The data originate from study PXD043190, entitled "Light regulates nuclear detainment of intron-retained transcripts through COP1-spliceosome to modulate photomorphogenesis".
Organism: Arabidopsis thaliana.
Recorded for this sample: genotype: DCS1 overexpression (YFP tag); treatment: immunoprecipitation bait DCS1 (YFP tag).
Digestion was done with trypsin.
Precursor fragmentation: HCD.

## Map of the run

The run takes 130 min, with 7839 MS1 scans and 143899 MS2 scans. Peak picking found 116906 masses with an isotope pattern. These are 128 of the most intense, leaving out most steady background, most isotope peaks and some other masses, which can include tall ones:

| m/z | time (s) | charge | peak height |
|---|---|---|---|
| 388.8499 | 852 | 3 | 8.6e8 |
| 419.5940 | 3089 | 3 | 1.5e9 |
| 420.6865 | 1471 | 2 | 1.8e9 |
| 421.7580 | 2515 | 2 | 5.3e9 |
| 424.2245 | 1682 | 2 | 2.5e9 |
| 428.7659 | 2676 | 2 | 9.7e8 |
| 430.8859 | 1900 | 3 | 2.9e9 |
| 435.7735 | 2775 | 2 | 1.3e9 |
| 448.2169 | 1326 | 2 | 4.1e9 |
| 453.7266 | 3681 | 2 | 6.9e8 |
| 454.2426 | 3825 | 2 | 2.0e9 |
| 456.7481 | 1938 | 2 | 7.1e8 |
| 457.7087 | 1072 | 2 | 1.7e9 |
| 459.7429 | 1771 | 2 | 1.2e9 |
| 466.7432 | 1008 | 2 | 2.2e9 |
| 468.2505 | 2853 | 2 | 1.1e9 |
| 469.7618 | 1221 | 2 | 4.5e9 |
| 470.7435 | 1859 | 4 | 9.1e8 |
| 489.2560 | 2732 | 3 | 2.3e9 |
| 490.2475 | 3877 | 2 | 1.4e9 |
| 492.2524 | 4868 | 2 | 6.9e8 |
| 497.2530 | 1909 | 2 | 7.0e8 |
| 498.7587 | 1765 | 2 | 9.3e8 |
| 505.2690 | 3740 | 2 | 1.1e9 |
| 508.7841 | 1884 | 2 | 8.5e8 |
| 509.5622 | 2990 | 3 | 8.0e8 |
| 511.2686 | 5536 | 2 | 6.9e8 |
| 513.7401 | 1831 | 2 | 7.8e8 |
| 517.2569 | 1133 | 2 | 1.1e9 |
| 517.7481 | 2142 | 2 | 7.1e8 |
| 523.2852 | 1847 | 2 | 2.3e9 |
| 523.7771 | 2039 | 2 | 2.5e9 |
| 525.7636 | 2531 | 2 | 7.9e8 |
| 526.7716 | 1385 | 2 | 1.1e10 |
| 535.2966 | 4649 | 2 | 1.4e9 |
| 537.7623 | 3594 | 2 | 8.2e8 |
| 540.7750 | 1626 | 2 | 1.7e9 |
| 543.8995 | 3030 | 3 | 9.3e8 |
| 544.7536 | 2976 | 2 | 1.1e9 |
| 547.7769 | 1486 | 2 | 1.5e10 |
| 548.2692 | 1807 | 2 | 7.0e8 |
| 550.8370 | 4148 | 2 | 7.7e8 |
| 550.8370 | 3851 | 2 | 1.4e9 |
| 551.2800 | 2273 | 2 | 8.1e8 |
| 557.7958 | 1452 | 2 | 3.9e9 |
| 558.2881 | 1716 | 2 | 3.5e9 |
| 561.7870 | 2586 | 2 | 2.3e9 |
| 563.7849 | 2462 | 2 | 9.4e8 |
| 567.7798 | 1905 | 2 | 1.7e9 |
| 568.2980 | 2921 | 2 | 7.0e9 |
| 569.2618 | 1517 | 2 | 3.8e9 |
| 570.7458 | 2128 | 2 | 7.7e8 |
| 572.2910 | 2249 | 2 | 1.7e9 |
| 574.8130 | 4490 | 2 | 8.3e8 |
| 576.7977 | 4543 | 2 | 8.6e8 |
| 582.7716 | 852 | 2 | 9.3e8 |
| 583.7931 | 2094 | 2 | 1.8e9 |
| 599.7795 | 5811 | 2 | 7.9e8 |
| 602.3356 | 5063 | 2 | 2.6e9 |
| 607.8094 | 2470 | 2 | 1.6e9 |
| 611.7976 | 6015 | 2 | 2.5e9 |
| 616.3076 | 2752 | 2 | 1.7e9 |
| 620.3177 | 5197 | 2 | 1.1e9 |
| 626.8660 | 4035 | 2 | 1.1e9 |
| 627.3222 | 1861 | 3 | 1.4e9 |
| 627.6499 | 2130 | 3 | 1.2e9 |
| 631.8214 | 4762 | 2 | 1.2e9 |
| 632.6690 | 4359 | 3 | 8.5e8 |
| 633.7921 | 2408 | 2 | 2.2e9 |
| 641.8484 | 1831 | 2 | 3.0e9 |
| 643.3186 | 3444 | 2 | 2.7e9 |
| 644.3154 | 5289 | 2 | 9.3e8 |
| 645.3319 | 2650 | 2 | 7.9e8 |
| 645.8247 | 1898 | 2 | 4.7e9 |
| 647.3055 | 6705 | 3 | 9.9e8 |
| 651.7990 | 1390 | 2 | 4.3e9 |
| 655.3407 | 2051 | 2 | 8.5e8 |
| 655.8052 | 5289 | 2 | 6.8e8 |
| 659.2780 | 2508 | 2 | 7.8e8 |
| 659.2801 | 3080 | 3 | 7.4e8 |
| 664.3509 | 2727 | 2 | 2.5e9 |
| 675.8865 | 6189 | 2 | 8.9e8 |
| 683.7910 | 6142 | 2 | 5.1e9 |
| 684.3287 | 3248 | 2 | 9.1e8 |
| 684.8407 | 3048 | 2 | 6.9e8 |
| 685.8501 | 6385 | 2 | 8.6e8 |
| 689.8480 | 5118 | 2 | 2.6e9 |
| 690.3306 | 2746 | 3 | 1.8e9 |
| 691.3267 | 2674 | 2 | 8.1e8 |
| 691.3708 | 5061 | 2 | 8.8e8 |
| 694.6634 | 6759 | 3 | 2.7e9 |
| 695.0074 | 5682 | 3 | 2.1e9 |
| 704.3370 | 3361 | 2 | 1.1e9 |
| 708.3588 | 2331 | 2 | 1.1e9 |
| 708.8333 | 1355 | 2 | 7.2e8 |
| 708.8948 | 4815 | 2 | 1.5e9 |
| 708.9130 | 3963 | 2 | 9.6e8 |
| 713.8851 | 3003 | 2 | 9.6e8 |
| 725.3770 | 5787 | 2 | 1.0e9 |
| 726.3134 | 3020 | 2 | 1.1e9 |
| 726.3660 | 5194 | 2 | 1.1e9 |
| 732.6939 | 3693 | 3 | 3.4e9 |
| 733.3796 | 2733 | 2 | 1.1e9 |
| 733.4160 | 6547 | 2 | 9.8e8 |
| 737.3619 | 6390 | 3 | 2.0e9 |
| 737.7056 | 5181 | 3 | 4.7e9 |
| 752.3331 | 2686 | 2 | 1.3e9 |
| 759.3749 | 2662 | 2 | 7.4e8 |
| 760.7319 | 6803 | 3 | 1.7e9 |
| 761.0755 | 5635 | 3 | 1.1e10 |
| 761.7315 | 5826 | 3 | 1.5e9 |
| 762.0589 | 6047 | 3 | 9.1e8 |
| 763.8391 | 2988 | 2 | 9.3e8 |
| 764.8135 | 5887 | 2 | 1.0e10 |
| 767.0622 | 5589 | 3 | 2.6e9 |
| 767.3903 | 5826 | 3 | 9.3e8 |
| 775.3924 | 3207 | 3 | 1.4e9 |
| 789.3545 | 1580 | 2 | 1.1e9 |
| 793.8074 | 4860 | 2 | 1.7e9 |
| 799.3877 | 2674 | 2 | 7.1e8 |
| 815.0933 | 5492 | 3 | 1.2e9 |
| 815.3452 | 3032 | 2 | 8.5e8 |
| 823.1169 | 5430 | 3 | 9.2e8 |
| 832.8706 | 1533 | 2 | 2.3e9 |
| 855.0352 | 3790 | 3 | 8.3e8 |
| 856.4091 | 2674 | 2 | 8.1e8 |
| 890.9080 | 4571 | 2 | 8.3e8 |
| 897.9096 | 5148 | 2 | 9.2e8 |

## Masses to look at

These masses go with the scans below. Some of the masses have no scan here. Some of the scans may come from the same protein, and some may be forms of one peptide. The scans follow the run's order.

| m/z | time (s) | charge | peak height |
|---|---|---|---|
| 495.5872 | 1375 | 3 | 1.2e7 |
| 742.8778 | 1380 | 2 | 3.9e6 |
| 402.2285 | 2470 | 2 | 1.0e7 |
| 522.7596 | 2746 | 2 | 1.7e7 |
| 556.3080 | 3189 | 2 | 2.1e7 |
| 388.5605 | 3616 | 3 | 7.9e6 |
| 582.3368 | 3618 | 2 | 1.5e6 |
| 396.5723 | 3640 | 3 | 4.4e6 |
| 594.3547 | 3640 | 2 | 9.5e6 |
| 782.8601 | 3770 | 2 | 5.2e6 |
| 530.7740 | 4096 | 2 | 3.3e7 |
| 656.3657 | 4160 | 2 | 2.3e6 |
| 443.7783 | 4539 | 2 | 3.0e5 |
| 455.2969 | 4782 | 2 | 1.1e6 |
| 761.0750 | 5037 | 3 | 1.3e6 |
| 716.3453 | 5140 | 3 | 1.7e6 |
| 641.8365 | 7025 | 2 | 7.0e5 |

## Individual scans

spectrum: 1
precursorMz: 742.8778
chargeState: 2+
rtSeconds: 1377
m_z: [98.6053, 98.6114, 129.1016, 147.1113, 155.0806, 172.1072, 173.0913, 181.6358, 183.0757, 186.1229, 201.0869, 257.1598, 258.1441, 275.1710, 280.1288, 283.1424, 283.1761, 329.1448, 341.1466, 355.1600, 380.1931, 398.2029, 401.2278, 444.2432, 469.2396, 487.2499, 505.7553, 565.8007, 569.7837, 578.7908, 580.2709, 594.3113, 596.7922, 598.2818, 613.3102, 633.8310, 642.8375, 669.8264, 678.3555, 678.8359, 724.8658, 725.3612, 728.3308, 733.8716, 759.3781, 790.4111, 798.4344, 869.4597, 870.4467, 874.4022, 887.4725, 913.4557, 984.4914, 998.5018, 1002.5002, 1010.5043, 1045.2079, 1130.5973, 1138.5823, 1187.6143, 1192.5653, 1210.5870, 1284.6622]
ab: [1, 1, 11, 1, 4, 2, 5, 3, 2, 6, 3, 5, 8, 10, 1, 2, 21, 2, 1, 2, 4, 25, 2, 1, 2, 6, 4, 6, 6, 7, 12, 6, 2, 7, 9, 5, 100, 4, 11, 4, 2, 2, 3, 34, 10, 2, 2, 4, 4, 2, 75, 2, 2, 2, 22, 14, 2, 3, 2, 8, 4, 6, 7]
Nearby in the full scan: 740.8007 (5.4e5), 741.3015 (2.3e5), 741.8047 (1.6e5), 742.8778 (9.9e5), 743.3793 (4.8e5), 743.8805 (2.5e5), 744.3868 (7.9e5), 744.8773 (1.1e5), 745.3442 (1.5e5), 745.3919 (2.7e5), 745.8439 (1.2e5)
Annotated peaks:
* 147.1113 = y1
* 275.1710 = y2
* 487.2499 = y4
* 887.4725 = y7
* 444.2432 = y7 2+
* 1002.5002 = y8
* 1130.5973 = y9
* 565.8007 = y9 2+
* 1187.6143 = y10
* 594.3113 = y10 2+
* 1284.6622 = y11
* 642.8375 = y11 2+
* 678.3555 = y12 2+
* 201.0869 = b2
* 355.1600 = b4
* 598.2818 = b6
* 998.5018 = b9
* 1210.5870 = b11
* 669.8264 = b12 2+
* 129.1016 = y1-H2O
* 257.1598 = y2-H2O
* 258.1441 = y2-NH3
* 469.2396 = y4-H2O
* 869.4597 = y7-H2O
* 870.4467 = y7-NH3
* 984.4914 = y8-H2O
* 633.8310 = y11-H2O 2+
* 183.0757 = b2-H2O
* 280.1288 = b3-H2O
* 580.2709 = b6-H2O
* 1192.5653 = b11-H2O
* 596.7922 = b11-H2O 2+
* 173.0913 = a2
* 733.8716 = parent-H2O 2+
* 155.0806 = PG internal
* 186.1229 = GK internal
* 283.1761 = PGK internal
* 341.1466 = PDQ internal
* 398.2029 = PGKD internal
* 401.2278 = PFR internal
* 613.3102 = PFRPD internal
Assignment: EAPGKDPFRPDQK, probability 99%
Protein: Zeta-carotene desaturase, chloroplastic/chromoplastic (ZDS1, Q38893)

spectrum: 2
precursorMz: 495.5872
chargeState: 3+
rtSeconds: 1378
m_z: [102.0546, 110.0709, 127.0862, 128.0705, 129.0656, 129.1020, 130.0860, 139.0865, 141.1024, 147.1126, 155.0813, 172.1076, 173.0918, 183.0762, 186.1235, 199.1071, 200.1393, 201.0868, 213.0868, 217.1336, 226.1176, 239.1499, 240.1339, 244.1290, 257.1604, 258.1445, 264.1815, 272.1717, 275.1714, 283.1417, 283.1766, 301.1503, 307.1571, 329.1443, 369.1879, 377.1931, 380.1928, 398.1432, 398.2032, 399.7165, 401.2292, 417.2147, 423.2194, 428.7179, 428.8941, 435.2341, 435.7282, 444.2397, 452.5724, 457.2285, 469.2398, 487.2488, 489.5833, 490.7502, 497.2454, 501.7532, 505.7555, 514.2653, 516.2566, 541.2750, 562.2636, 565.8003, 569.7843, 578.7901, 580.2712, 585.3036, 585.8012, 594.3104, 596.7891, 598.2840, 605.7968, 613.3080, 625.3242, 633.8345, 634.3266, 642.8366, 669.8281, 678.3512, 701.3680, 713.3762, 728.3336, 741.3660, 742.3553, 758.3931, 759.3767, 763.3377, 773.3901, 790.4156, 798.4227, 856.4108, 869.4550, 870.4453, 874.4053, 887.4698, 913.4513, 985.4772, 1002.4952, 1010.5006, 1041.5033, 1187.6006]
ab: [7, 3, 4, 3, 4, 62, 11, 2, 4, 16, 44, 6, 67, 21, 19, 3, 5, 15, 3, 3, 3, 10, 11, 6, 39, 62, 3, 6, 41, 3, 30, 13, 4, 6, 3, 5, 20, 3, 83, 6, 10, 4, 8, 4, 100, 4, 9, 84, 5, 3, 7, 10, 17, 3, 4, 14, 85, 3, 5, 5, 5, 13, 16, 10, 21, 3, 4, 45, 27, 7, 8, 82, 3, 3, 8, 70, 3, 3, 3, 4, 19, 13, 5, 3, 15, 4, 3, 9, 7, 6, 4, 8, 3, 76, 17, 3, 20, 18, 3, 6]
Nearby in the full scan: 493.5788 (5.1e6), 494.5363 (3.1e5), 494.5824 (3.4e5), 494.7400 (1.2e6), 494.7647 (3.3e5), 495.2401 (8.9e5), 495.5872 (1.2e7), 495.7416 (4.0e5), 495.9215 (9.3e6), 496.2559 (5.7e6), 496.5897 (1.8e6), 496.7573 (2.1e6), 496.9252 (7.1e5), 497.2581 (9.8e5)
Same neutral mass as scan 1, in a different charge state and at about the same time. Recurring here: that scan's y7, y7 2+, y8, y9 2+, y10, y10 2+, y11 2+ and y12 2+.
Annotated peaks:
* 147.1126 = y1
* 275.1714 = y2
* 487.2488 = y4
* 244.1290 = y4 2+
* 790.4156 = y6
* 887.4698 = y7
* 444.2397 = y7 2+
* 1002.4952 = y8
* 501.7532 = y8 2+
* 565.8003 = y9 2+
* 1187.6006 = y10
* 594.3104 = y10 2+
* 642.8366 = y11 2+
* 428.8941 = y11 3+
* 678.3512 = y12 2+
* 452.5724 = y12 3+
* 201.0868 = b2
* 598.2840 = b6
* 605.7968 = b11 2+
* 669.8281 = b12 2+
* 129.1020 = y1-H2O
* 130.0860 = y1-NH3
* 257.1604 = y2-H2O
* 258.1445 = y2-NH3
* 469.2398 = y4-H2O
* 773.3901 = y6-NH3
* 869.4550 = y7-H2O
* 870.4453 = y7-NH3
* 435.2341 = y7-H2O 2+
* 435.7282 = y7-NH3 2+
* 985.4772 = y8-NH3
* 585.3036 = y10-H2O 2+
* 585.8012 = y10-NH3 2+
* 633.8345 = y11-H2O 2+
* 634.3266 = y11-NH3 2+
* 183.0762 = b2-H2O
* 580.2712 = b6-H2O
* 490.7502 = b9-H2O 2+
* 596.7891 = b11-H2O 2+
* 102.0546 = a1
* 173.0918 = a2
* 489.5833 = parent-H2O 3+
* 127.0862 = PG-CO internal
* 155.0813 = PG internal
* 186.1235 = GK internal
* 213.0868 = DP internal
* 226.1176 = APG internal
* 283.1766 = PGK internal
* 301.1503 = GKD internal
* 369.1879 = RPD internal
* 398.2032 = PGKD internal
* 401.2292 = PFR internal
* 497.2454 = RPDQ internal
* 516.2566 = DPFR internal
* 613.3080 = PFRPD internal
* 741.3660 = PFRPDQ internal
Assignment: EAPGKDPFRPDQK, probability 99%
Protein: Zeta-carotene desaturase, chloroplastic/chromoplastic (ZDS1, Q38893)

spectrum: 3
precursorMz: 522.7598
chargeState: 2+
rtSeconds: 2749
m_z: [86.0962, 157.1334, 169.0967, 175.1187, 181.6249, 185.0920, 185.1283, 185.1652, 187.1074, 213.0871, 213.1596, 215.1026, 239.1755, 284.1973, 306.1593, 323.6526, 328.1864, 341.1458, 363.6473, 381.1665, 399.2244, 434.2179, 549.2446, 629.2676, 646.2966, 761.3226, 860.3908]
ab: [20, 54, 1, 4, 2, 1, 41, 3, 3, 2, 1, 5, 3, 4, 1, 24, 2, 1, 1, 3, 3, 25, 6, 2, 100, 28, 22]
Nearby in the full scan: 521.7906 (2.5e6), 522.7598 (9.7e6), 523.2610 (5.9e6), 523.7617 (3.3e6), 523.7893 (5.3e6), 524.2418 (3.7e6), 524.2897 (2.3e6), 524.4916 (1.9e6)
Annotated peaks:
* 175.1187 = y1
* 306.1593 = y2
* 434.2179 = y4
* 549.2446 = y5
* 646.2966 = y6
* 323.6526 = y6 2+
* 761.3226 = y7
* 381.1665 = y7 2+
* 860.3908 = y8
* 185.1283 = b2
* 284.1973 = b3
* 399.2244 = b4
* 629.2676 = y6-NH3
* 157.1334 = a2
* 185.0920 = DP-CO internal
* 185.1652 = LV-CO internal
* 187.1074 = VD-CO internal
* 213.0871 = DP internal
* 213.1596 = LV internal
* 215.1026 = VD internal
* 328.1864 = LVD internal
* 341.1458 = PDGA internal
* 86.0962 = immonium L/I
Assignment: ALVDPDGAMR, probability 99%
Protein: Zeta-carotene desaturase, chloroplastic/chromoplastic (ZDS1, Q38893)

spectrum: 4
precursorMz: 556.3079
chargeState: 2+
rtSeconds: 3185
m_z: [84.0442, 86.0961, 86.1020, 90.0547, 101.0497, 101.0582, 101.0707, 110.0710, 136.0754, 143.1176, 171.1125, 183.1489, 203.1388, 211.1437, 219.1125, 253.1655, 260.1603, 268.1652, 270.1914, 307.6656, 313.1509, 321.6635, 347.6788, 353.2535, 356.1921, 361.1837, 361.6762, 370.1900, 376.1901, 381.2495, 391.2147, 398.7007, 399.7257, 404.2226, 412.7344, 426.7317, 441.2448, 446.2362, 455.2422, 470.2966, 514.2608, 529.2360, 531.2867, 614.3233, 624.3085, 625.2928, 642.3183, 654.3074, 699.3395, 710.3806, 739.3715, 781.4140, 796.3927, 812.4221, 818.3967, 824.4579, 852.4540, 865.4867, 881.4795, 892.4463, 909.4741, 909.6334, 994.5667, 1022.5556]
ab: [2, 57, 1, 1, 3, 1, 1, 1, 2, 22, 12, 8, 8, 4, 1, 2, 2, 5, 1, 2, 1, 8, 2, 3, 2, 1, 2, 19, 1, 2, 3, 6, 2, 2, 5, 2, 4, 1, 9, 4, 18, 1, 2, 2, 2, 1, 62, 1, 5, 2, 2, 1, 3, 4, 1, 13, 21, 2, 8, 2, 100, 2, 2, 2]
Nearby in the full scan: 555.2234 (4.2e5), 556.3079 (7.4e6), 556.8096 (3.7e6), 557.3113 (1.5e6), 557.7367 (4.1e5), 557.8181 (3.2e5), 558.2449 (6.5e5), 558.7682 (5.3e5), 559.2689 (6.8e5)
Annotated peaks:
* 90.0547 = y1
* 203.1388 = y2
* 260.1603 = y3
* 470.2966 = y5
* 270.1914 = b2
* 514.2608 = b4
* 642.3183 = b5
* 321.6635 = b5 2+
* 739.3715 = b6
* 370.1900 = b6 2+
* 852.4540 = b7
* 426.7317 = b7 2+
* 909.4741 = b8
* 455.2422 = b8 2+
* 1022.5556 = b9
* 253.1655 = b2-NH3
* 624.3085 = b5-H2O
* 625.2928 = b5-NH3
* 313.1509 = b5-NH3 2+
* 361.1837 = b6-H2O 2+
* 361.6762 = b6-NH3 2+
* 892.4463 = b8-NH3
* 446.2362 = b8-H2O 2+
* 614.3233 = a5
* 824.4579 = a7
* 881.4795 = a8
* 994.5667 = a9
* 143.1176 = LG-CO internal
* 171.1125 = LG internal
* 183.1489 = PL-CO internal
* 211.1437 = PL internal
* 268.1652 = PLG internal
* 381.2495 = PLGI internal
* 529.2360 = REDQ internal
* 84.0442 = immonium E-H2O
* 86.0961 = immonium L/I
* 101.0707 = immonium Q
Assignment: IREDQPLGIA, probability 99%
Protein: Large ribosomal subunit protein uL5c (RPL5, O04603)

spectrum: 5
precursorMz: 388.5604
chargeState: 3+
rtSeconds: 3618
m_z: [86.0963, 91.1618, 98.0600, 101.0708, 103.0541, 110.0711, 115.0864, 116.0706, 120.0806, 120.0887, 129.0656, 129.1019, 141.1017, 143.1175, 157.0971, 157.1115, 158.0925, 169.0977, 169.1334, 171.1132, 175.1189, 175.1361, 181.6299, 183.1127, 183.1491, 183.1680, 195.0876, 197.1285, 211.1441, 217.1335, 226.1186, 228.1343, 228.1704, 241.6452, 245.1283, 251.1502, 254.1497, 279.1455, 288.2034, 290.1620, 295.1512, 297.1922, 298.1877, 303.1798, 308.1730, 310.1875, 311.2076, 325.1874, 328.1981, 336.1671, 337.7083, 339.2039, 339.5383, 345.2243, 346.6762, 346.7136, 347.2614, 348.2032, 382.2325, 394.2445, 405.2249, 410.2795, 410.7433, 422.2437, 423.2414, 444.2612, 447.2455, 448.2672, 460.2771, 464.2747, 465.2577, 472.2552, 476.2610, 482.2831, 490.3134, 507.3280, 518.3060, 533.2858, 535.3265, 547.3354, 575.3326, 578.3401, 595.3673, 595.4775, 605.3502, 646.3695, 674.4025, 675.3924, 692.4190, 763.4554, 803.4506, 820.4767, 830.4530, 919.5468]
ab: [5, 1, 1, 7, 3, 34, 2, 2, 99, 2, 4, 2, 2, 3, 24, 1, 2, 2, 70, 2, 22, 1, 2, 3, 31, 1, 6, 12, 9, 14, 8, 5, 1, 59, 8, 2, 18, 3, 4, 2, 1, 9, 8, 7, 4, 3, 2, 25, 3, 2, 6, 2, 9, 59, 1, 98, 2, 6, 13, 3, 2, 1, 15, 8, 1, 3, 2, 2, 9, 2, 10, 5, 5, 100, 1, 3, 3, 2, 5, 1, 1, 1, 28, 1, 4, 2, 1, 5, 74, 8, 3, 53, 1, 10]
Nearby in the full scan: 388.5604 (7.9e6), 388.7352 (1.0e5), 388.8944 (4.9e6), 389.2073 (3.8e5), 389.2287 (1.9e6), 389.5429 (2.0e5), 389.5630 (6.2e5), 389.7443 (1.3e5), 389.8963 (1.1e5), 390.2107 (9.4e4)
Annotated peaks:
* 175.1189 = y1
* 288.2034 = y2
* 345.2243 = y3
* 482.2831 = y4
* 241.6452 = y4 2+
* 595.3673 = y5
* 298.1877 = y5 2+
* 692.4190 = y6
* 346.7136 = y6 2+
* 763.4554 = y7
* 382.2325 = y7 2+
* 820.4767 = y8
* 410.7433 = y8 2+
* 919.5468 = y9
* 460.2771 = y9 2+
* 339.5383 = y10 3+
* 245.1283 = b2
* 472.2552 = b5
* 158.0925 = y1-NH3
* 328.1981 = y3-NH3
* 464.2747 = y4-H2O
* 465.2577 = y4-NH3
* 578.3401 = y5-NH3
* 675.3924 = y6-NH3
* 803.4506 = y8-NH3
* 217.1335 = a2
* 444.2612 = a5
* 101.0708 = GA-CO internal
* 129.0656 = GA internal
* 129.1019 = VG-CO internal
* 141.1017 = AP-CO internal
* 143.1175 = GI-CO internal
* 157.0971 = VG internal
* 169.0977 = AP internal
* 169.1334 = PV-CO internal
* 171.1132 = GI internal
* 183.1491 = PI-CO internal
* 195.0876 = HG internal
* 197.1285 = PV internal
* 211.1441 = PI internal
* 226.1186 = GAP internal
* 228.1343 = VGA internal
* 251.1502 = IH internal
* 254.1497 = PVG internal
* 308.1730 = IHG internal
* 325.1874 = PVGA internal
* 339.2039 = GAPI internal
* 348.2032 = PIH internal
* 405.2249 = PIHG internal
* 518.3060 = PIHGI internal
* 535.3265 = PVGAPI internal
* 86.0963 = immonium L/I
* 110.0711 = immonium H
* 120.0806 = immonium F
Assignment: FPVGAPIHGIR, probability 99%
Protein: Zeta-carotene desaturase, chloroplastic/chromoplastic (ZDS1, Q38893)

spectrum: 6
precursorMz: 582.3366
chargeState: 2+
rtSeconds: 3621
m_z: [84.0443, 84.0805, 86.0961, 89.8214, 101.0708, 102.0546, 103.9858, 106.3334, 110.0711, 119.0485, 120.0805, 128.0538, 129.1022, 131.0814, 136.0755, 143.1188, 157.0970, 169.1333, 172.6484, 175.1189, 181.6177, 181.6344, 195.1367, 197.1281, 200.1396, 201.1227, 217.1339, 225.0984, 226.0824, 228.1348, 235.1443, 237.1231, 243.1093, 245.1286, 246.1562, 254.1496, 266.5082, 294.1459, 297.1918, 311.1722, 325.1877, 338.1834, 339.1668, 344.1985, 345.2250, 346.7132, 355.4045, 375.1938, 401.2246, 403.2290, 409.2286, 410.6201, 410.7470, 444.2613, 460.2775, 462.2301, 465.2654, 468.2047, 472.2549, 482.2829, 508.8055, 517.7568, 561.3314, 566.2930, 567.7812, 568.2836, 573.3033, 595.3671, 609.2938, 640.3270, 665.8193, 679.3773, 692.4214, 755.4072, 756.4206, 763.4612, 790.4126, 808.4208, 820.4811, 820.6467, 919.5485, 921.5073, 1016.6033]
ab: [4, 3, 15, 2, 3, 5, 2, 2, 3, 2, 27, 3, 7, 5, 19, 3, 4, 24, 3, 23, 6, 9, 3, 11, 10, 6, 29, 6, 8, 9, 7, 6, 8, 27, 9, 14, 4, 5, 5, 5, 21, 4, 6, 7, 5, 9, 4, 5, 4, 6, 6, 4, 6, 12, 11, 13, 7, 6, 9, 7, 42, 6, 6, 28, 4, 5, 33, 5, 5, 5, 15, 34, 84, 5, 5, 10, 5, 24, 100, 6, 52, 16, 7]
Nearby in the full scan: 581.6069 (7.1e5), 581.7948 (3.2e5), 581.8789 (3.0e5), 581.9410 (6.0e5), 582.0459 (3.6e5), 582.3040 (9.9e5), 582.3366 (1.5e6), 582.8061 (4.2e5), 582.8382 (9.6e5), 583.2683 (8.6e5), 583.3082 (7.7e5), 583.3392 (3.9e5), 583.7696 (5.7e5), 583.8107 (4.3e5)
Same neutral mass as scan 5, at another charge and at about the same time. Shared peaks include that scan's y5, y6, y6 2+, y7, y8, y8 2+, y9 and y9 2+.
Annotated peaks:
* 175.1189 = y1
* 345.2250 = y3
* 482.2829 = y4
* 595.3671 = y5
* 692.4214 = y6
* 346.7132 = y6 2+
* 763.4612 = y7
* 820.4811 = y8
* 410.7470 = y8 2+
* 919.5485 = y9
* 460.2775 = y9 2+
* 1016.6033 = y10
* 508.8055 = y10 2+
* 245.1286 = b2
* 344.1985 = b3
* 401.2246 = b4
* 472.2549 = b5
* 217.1339 = a2
* 444.2613 = a5
* 129.1022 = VG-CO internal
* 157.0970 = VG internal
* 169.1333 = PV-CO internal
* 197.1281 = PV internal
* 228.1348 = VGA internal
* 254.1496 = PVG internal
* 325.1877 = PVGA internal
* 86.0961 = immonium L/I
* 110.0711 = immonium H
* 120.0805 = immonium F
Assignment: FPVGAPIHGIR, probability 99%
Protein: Zeta-carotene desaturase, chloroplastic/chromoplastic (ZDS1, Q38893)

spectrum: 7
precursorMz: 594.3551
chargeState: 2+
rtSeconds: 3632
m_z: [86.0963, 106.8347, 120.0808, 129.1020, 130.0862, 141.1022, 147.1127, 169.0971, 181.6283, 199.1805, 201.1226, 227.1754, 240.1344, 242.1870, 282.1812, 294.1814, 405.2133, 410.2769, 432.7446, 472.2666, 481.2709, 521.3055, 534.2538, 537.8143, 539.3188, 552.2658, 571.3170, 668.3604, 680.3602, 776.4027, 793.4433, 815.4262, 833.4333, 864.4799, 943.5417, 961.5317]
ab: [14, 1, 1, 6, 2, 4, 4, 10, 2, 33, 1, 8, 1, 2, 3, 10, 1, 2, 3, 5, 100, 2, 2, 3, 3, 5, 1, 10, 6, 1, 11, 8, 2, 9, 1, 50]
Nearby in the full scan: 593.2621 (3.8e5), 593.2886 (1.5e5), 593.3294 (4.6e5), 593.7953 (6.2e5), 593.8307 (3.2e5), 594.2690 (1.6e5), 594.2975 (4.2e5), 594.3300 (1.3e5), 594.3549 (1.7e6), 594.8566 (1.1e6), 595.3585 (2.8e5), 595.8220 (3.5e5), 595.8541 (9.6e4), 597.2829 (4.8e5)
Annotated peaks:
* 147.1127 = y1
* 294.1814 = y2
* 552.2658 = y4
* 680.3602 = y5
* 793.4433 = y6
* 864.4799 = y7
* 432.7446 = y7 2+
* 961.5317 = y8
* 481.2709 = y8 2+
* 537.8143 = y9 2+
* 227.1754 = b2
* 521.3055 = b9 2+
* 129.1020 = y1-H2O
* 130.0862 = y1-NH3
* 405.2133 = y3-H2O
* 534.2538 = y4-H2O
* 472.2666 = y8-H2O 2+
* 199.1805 = a2
* 141.1022 = PA-CO internal
* 169.0971 = PA internal
* 242.1870 = LK internal
* 282.1812 = IPA internal
* 410.2769 = PALK internal
* 539.3188 = PALKE internal
* 668.3604 = PALKEE internal
* 86.0963 = immonium L/I
* 120.0808 = immonium F
Assignment: IIPALKEEFK, probability 99%
Protein: Large ribosomal subunit protein uL5c (RPL5, O04603)

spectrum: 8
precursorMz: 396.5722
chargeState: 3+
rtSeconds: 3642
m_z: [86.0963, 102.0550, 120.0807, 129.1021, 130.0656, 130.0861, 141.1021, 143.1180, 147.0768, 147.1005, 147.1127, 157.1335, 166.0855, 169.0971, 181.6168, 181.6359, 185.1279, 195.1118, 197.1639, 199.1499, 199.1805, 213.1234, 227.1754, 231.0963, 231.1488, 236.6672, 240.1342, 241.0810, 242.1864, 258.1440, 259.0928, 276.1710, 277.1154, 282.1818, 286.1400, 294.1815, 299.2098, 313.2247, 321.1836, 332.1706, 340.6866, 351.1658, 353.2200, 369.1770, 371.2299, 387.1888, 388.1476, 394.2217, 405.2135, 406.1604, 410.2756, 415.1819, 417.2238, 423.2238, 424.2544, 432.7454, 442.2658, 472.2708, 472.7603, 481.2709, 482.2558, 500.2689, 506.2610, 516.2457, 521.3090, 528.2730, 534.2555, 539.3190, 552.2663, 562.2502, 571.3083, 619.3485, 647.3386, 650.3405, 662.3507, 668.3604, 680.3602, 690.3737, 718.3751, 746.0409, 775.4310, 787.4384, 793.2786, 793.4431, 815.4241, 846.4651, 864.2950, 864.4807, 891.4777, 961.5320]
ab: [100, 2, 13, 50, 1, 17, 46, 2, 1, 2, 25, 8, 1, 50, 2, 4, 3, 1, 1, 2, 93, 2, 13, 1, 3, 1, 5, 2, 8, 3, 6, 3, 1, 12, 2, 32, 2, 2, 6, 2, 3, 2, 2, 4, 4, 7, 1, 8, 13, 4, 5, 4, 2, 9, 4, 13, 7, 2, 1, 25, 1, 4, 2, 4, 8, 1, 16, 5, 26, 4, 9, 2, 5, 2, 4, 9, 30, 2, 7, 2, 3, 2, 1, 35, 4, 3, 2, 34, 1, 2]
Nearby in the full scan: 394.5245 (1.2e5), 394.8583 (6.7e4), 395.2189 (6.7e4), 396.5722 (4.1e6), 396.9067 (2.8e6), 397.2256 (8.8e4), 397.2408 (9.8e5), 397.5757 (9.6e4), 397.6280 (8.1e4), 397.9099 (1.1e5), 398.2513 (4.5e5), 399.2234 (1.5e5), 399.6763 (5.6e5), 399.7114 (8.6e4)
The same neutral mass as scan 7, at another charge and at about the same time. The peaks in common include scan 7's y2, y4, y5, y6, y7, y7 2+, y8 and y8 2+.
Annotated peaks:
* 147.1127 = y1
* 294.1815 = y2
* 423.2238 = y3
* 552.2663 = y4
* 680.3602 = y5
* 340.6866 = y5 2+
* 793.4431 = y6
* 864.4807 = y7
* 432.7454 = y7 2+
* 961.5320 = y8
* 481.2709 = y8 2+
* 321.1836 = y8 3+
* 227.1754 = b2
* 129.1021 = y1-H2O
* 130.0861 = y1-NH3
* 276.1710 = y2-H2O
* 405.2135 = y3-H2O
* 534.2555 = y4-H2O
* 662.3507 = y5-H2O
* 332.1706 = y5-NH3 2+
* 775.4310 = y6-H2O
* 846.4651 = y7-H2O
* 472.2708 = y8-H2O 2+
* 472.7603 = y8-NH3 2+
* 199.1805 = a2
* 141.1021 = PA-CO internal
* 157.1335 = AL-CO internal
* 169.0971 = PA internal
* 185.1279 = AL internal
* 231.0963 = EE-CO internal
* 240.1342 = KE-H2O internal
* 241.0810 = EE-H2O internal
* 242.1864 = LK internal
* 258.1440 = KE internal
* 259.0928 = EE internal
* 282.1818 = IPA internal
* 313.2247 = ALK internal
* 353.2200 = LKE-H2O internal
* 369.1770 = KEE-H2O internal
* 371.2299 = LKE internal
* 387.1888 = KEE internal
* 388.1476 = EEF-H2O internal
* 406.1604 = EEF internal
* 410.2756 = PALK internal
* 442.2658 = ALKE internal
* 500.2689 = LKEE internal
* 539.3190 = PALKE internal
* 668.3604 = PALKEE internal
* 86.0963 = immonium L/I
* 102.0550 = immonium E
* 120.0807 = immonium F
Assignment: IIPALKEEFK, probability 99%
Protein: Large ribosomal subunit protein uL5c (RPL5, O04603)

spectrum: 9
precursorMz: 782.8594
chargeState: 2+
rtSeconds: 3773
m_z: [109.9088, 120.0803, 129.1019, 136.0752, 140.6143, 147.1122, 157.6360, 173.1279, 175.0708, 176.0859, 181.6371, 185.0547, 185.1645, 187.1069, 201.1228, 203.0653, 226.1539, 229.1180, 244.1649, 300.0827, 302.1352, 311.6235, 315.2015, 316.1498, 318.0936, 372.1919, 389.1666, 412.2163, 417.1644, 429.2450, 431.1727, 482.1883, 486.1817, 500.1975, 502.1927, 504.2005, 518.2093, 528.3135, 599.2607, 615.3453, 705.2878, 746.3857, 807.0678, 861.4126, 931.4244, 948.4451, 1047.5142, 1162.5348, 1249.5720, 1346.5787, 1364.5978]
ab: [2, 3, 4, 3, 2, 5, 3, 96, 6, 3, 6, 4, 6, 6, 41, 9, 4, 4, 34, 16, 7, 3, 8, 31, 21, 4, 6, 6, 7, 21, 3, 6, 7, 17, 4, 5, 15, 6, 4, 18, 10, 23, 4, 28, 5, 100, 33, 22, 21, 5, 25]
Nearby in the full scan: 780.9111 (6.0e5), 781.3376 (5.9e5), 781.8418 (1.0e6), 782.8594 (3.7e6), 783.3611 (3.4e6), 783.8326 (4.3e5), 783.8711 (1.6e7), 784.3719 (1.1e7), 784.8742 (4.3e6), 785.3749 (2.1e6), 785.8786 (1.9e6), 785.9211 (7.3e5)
Annotated peaks:
* 147.1122 = y1
* 244.1649 = y2
* 315.2015 = y3
* 429.2450 = y4
* 528.3135 = y5
* 615.3453 = y6
* 746.3857 = y7
* 861.4126 = y8
* 948.4451 = y9
* 1047.5142 = y10
* 1162.5348 = y11
* 1249.5720 = y12
* 1364.5978 = y13
* 201.1228 = b2
* 316.1498 = b3
* 518.2093 = b5
* 129.1019 = y1-H2O
* 226.1539 = y2-H2O
* 412.2163 = y4-NH3
* 931.4244 = y9-NH3
* 1346.5787 = y13-H2O
* 500.1975 = b5-H2O
* 599.2607 = b6-H2O
* 173.1279 = a2
* 175.0708 = DS-CO internal
* 185.0547 = DS-H2O internal
* 187.1069 = VS internal
* 203.0653 = DS internal
* 229.1180 = LD internal
* 300.0827 = DSD-H2O internal
* 302.1352 = SDV internal
* 318.0936 = DSD internal
* 389.1666 = SDVS internal
* 417.1644 = DSDV internal
Assignment: SLDSDVSDMSVNAPK, probability 99%
Protein: Zeta-carotene desaturase, chloroplastic/chromoplastic (ZDS1, Q38893)

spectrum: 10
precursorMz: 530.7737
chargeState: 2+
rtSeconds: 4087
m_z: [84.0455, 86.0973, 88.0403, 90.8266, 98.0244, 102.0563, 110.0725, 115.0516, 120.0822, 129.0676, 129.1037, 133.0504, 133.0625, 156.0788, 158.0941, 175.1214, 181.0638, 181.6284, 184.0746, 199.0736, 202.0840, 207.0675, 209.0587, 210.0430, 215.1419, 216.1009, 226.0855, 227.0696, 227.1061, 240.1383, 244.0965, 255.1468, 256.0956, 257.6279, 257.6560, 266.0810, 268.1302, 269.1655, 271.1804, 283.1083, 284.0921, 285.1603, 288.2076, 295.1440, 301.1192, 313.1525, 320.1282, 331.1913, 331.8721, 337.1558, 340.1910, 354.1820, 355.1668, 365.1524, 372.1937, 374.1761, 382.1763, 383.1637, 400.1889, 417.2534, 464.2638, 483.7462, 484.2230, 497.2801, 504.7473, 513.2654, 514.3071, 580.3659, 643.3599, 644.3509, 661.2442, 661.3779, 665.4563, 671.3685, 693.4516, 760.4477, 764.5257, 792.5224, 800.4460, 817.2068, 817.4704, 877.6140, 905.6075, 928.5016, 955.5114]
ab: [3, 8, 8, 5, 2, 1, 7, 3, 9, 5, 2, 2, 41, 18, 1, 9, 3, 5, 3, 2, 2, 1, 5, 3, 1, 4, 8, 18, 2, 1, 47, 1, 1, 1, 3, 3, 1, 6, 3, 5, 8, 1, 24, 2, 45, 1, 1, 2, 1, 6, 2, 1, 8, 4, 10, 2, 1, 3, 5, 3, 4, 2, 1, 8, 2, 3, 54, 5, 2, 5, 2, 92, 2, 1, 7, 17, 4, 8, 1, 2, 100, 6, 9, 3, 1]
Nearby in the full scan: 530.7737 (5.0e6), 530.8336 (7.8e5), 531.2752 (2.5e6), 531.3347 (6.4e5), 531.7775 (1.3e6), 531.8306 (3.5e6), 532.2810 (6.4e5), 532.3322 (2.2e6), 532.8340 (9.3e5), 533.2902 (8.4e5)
Annotated peaks:
* 175.1214 = y1
* 288.2076 = y2
* 417.2534 = y3
* 514.3071 = y4
* 257.6560 = y4 2+
* 661.3779 = y5
* 331.1913 = y5 2+
* 760.4477 = y6
* 817.4704 = y7
* 244.0965 = b2
* 301.1192 = b3
* 400.1889 = b4
* 158.0941 = y1-NH3
* 271.1804 = y2-NH3
* 497.2801 = y4-NH3
* 644.3509 = y5-NH3
* 800.4460 = y7-NH3
* 928.5016 = y8-NH3
* 464.2638 = y8-H2O 2+
* 226.0855 = b2-H2O
* 227.0696 = b2-NH3
* 283.1083 = b3-H2O
* 284.0921 = b3-NH3
* 382.1763 = b4-H2O
* 383.1637 = b4-NH3
* 88.0403 = a1
* 216.1009 = a2
* 372.1937 = a4
* 227.1061 = PE internal
* 285.1603 = QGV internal
* 340.1910 = PEI internal
* 374.1761 = FPE internal
* 84.0455 = immonium E-H2O
* 86.0973 = immonium L/I
* 102.0563 = immonium E
* 120.0822 = immonium F
Assignment: DQGVFPEIR, probability 99%
Protein: Large ribosomal subunit protein uL5c (RPL5, O04603)

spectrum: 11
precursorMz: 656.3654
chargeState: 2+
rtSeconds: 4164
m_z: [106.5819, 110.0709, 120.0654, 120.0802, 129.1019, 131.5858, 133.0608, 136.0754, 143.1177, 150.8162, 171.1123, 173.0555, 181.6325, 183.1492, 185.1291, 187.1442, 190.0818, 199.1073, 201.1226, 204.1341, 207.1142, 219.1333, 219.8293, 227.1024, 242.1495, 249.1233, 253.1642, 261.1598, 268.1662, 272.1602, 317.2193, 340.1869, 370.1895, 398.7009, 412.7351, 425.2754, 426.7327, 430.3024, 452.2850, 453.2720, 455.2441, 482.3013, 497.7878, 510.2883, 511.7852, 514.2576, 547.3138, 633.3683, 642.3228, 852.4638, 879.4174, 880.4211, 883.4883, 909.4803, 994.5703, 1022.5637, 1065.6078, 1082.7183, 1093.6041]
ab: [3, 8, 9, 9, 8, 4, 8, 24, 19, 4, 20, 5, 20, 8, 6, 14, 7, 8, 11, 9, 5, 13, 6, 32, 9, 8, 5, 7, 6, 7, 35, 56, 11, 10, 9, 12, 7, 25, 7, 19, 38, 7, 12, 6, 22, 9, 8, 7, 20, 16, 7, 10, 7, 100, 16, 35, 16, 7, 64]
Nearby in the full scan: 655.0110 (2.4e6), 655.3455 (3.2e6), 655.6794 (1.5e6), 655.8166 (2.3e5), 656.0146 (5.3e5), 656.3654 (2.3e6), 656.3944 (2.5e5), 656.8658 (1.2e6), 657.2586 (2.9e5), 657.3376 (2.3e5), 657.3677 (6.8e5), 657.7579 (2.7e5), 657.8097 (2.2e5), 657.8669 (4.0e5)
Relative to scan 4, this peptide measures about 200.12 Da heavier. Shared peaks include scan 4's b4, b5, b6 2+, b7, b7 2+, b8, b8 2+ and b9.
Annotated peaks:
* 120.0654 = y1
* 219.1333 = y2
* 514.2576 = b4
* 642.3228 = b5
* 370.1895 = b6 2+
* 852.4638 = b7
* 426.7327 = b7 2+
* 909.4803 = b8
* 455.2441 = b8 2+
* 1022.5637 = b9
* 511.7852 = b9 2+
* 1093.6041 = b10
* 547.3138 = b10 2+
* 201.1226 = y2-H2O
* 272.1602 = y3-H2O
* 253.1642 = b2-NH3
* 994.5703 = a9
* 1065.6078 = a10
* 143.1177 = LG-CO internal
* 171.1123 = LG internal
* 185.1291 = IA internal
* 242.1495 = GIA internal
* 268.1662 = PLG internal
* 452.2850 = PLGIA internal
Assignment: IREDQPLGIAVT, probability 99%
Protein: Large ribosomal subunit protein uL5c (RPL5, O04603)

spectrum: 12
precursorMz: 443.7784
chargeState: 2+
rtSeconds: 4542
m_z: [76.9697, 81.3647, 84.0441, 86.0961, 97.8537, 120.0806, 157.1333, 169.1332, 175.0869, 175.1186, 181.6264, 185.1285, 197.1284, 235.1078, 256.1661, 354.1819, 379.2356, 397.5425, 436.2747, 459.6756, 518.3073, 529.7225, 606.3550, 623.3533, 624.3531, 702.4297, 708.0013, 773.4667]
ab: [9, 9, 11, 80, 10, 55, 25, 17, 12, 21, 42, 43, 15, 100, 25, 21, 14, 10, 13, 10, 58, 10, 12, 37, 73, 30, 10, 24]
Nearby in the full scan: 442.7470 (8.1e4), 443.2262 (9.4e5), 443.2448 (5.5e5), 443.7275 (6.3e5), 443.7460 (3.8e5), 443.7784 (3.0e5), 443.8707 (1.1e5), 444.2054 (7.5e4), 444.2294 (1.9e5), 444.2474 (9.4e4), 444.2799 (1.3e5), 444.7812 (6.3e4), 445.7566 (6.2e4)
Annotated peaks:
* 175.1186 = y1
* 518.3073 = y4
* 702.4297 = y6
* 773.4667 = y7
* 185.1285 = b2
* 256.1661 = b3
* 157.1333 = a2
* 169.1332 = PV-CO internal
* 197.1284 = PV internal
* 86.0961 = immonium L/I
* 120.0806 = immonium F
Assignment: IAAIPVFR, probability 95%
Protein: F15I1.22 (At1g54120, Q9SYH0)

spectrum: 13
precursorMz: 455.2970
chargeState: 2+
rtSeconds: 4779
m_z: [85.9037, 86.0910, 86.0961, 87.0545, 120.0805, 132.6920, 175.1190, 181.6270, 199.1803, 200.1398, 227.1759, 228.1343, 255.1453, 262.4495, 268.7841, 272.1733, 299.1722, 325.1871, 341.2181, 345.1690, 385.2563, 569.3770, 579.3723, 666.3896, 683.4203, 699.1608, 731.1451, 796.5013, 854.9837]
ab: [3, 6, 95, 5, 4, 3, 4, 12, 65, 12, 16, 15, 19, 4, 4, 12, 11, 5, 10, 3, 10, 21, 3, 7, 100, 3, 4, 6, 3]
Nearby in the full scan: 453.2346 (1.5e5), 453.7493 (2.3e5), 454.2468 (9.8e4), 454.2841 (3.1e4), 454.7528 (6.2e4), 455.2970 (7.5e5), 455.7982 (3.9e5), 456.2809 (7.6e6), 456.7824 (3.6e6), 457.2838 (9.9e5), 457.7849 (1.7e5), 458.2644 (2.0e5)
Annotated peaks:
* 175.1190 = y1
* 272.1733 = y2
* 385.2563 = y3
* 569.3770 = y5
* 683.4203 = y6
* 796.5013 = y7
* 227.1759 = b2
* 341.2181 = b3
* 255.1453 = y2-NH3
* 666.3896 = y6-NH3
* 199.1803 = a2
* 200.1398 = IN-CO internal
* 228.1343 = IN internal
* 299.1722 = NLA internal
* 86.0961 = immonium L/I
* 87.0545 = immonium N
Assignment: LINLALPR, probability 99%
Protein: Large ribosomal subunit protein uL5c (RPL5, O04603)

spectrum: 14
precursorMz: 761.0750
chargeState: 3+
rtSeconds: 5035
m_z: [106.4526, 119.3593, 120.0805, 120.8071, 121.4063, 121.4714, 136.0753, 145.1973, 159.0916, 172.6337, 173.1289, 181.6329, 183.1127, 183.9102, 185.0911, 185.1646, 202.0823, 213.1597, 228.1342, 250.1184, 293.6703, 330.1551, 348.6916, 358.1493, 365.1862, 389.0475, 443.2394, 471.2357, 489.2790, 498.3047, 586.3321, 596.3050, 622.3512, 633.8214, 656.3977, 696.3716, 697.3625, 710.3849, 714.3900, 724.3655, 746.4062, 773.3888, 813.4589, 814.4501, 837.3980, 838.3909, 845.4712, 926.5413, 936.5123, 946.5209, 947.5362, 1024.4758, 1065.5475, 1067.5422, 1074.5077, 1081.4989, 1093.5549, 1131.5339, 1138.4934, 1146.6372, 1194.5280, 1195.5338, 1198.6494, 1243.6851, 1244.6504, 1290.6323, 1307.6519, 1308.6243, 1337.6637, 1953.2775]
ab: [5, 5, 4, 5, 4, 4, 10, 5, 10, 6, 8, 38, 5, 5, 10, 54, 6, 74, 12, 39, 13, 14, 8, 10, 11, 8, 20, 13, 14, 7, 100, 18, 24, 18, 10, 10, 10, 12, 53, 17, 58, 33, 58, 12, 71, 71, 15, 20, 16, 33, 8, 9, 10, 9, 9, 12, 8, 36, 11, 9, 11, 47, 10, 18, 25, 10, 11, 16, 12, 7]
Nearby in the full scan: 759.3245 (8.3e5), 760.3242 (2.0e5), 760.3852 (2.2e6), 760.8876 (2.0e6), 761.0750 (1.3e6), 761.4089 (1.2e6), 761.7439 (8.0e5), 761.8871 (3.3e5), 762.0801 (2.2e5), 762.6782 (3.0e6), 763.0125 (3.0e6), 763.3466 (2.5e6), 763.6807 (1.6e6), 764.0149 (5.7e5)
Annotated peaks: no assignments
Assignment: no reliable match

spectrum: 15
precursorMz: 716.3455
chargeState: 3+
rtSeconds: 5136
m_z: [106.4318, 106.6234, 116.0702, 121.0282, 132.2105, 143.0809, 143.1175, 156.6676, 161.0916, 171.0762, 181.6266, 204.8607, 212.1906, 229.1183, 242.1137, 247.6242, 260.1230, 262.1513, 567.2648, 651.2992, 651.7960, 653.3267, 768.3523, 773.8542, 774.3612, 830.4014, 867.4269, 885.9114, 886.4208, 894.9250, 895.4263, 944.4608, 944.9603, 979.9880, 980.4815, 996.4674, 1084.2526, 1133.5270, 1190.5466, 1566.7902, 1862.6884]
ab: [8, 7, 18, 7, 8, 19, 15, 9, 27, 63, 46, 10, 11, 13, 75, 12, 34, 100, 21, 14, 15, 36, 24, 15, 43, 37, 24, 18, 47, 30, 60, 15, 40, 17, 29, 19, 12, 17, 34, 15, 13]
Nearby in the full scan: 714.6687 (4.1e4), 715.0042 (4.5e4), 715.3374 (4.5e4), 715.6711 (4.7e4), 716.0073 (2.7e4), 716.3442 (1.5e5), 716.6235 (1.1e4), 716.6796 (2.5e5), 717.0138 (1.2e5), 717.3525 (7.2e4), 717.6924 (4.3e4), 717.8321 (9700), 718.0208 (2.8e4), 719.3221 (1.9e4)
Annotated peaks:
* 262.1513 = y2
* 653.3267 = y5
* 768.3523 = y6
* 867.4269 = y7
* 996.4674 = y8
* 1133.5270 = y9
* 567.2648 = y9 2+
* 1190.5466 = y10
* 773.8542 = y13 2+
* 830.4014 = y14 2+
* 894.9250 = y15 2+
* 944.4608 = y16 2+
* 979.9880 = y17 2+
* 260.1230 = b3
* 651.2992 = y11-NH3 2+
* 885.9114 = y15-H2O 2+
* 886.4208 = y15-NH3 2+
* 171.0762 = b2-H2O
* 242.1137 = b3-H2O
* 161.0916 = a2
* 229.1183 = VE internal
* 651.7960 = y11-NH3 2+ isotope
* 895.4263 = y15 2+ isotope
* 980.4815 = y17 2+ isotope
Assignment: STAVELLDQGHEVDIYDSR, probability 99%
Protein: Zeta-carotene desaturase, chloroplastic/chromoplastic (ZDS1, Q38893)

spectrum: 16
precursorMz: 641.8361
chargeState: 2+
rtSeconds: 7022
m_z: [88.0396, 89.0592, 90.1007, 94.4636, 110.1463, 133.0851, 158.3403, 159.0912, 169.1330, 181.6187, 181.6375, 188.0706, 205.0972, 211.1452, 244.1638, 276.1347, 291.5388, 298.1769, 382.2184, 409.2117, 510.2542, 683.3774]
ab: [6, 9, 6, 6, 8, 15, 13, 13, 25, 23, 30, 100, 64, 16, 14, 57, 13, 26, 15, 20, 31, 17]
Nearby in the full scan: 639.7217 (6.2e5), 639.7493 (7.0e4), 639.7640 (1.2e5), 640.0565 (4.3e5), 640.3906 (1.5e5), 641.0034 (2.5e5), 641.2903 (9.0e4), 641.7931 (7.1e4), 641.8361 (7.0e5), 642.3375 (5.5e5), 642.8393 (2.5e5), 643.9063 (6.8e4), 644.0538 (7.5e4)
Annotated peaks: no assignments
Assignment: none found

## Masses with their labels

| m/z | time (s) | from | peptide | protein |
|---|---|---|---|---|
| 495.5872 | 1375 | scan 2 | EAPGKDPFRPDQK | ZDS1 |
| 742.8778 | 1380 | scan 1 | EAPGKDPFRPDQK | ZDS1 |
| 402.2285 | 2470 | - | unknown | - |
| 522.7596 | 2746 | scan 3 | ALVDPDGAMR | ZDS1 |
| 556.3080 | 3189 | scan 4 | IREDQPLGIA | RPL5 |
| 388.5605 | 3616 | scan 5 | FPVGAPIHGIR | ZDS1 |
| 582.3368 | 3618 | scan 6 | FPVGAPIHGIR | ZDS1 |
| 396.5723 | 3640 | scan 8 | IIPALKEEFK | RPL5 |
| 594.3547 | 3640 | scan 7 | IIPALKEEFK | RPL5 |
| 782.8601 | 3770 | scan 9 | SLDSDVSDMSVNAPK | ZDS1 |
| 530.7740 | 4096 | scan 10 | DQGVFPEIR | RPL5 |
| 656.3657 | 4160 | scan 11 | IREDQPLGIAVT | RPL5 |
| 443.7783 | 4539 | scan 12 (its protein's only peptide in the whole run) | IAAIPVFR | F15I1.22 (Q9SYH0) (rests on one peptide) |
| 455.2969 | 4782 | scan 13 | LINLALPR | RPL5 |
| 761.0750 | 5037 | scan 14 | unknown | - |
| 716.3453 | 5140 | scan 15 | STAVELLDQGHEVDIYDSR | ZDS1 |
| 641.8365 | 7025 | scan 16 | unknown | - |

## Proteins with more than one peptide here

- Scans 1, 2, 3, 5, 6, 9 and 15: 5 peptides of Zeta-carotene desaturase, chloroplastic/chromoplastic (ZDS1, Q38893). These scans cover residues 28-42, 70-88, 156-166, 194-203 and 483-495 of its 558 residues.
- Scans 4, 7, 8, 10, 11 and 13: 5 peptides of Large ribosomal subunit protein uL5c (RPL5, O04603). These scans cover residues 67-76, 134-145, 158-165 and 189-197 of its 262 residues.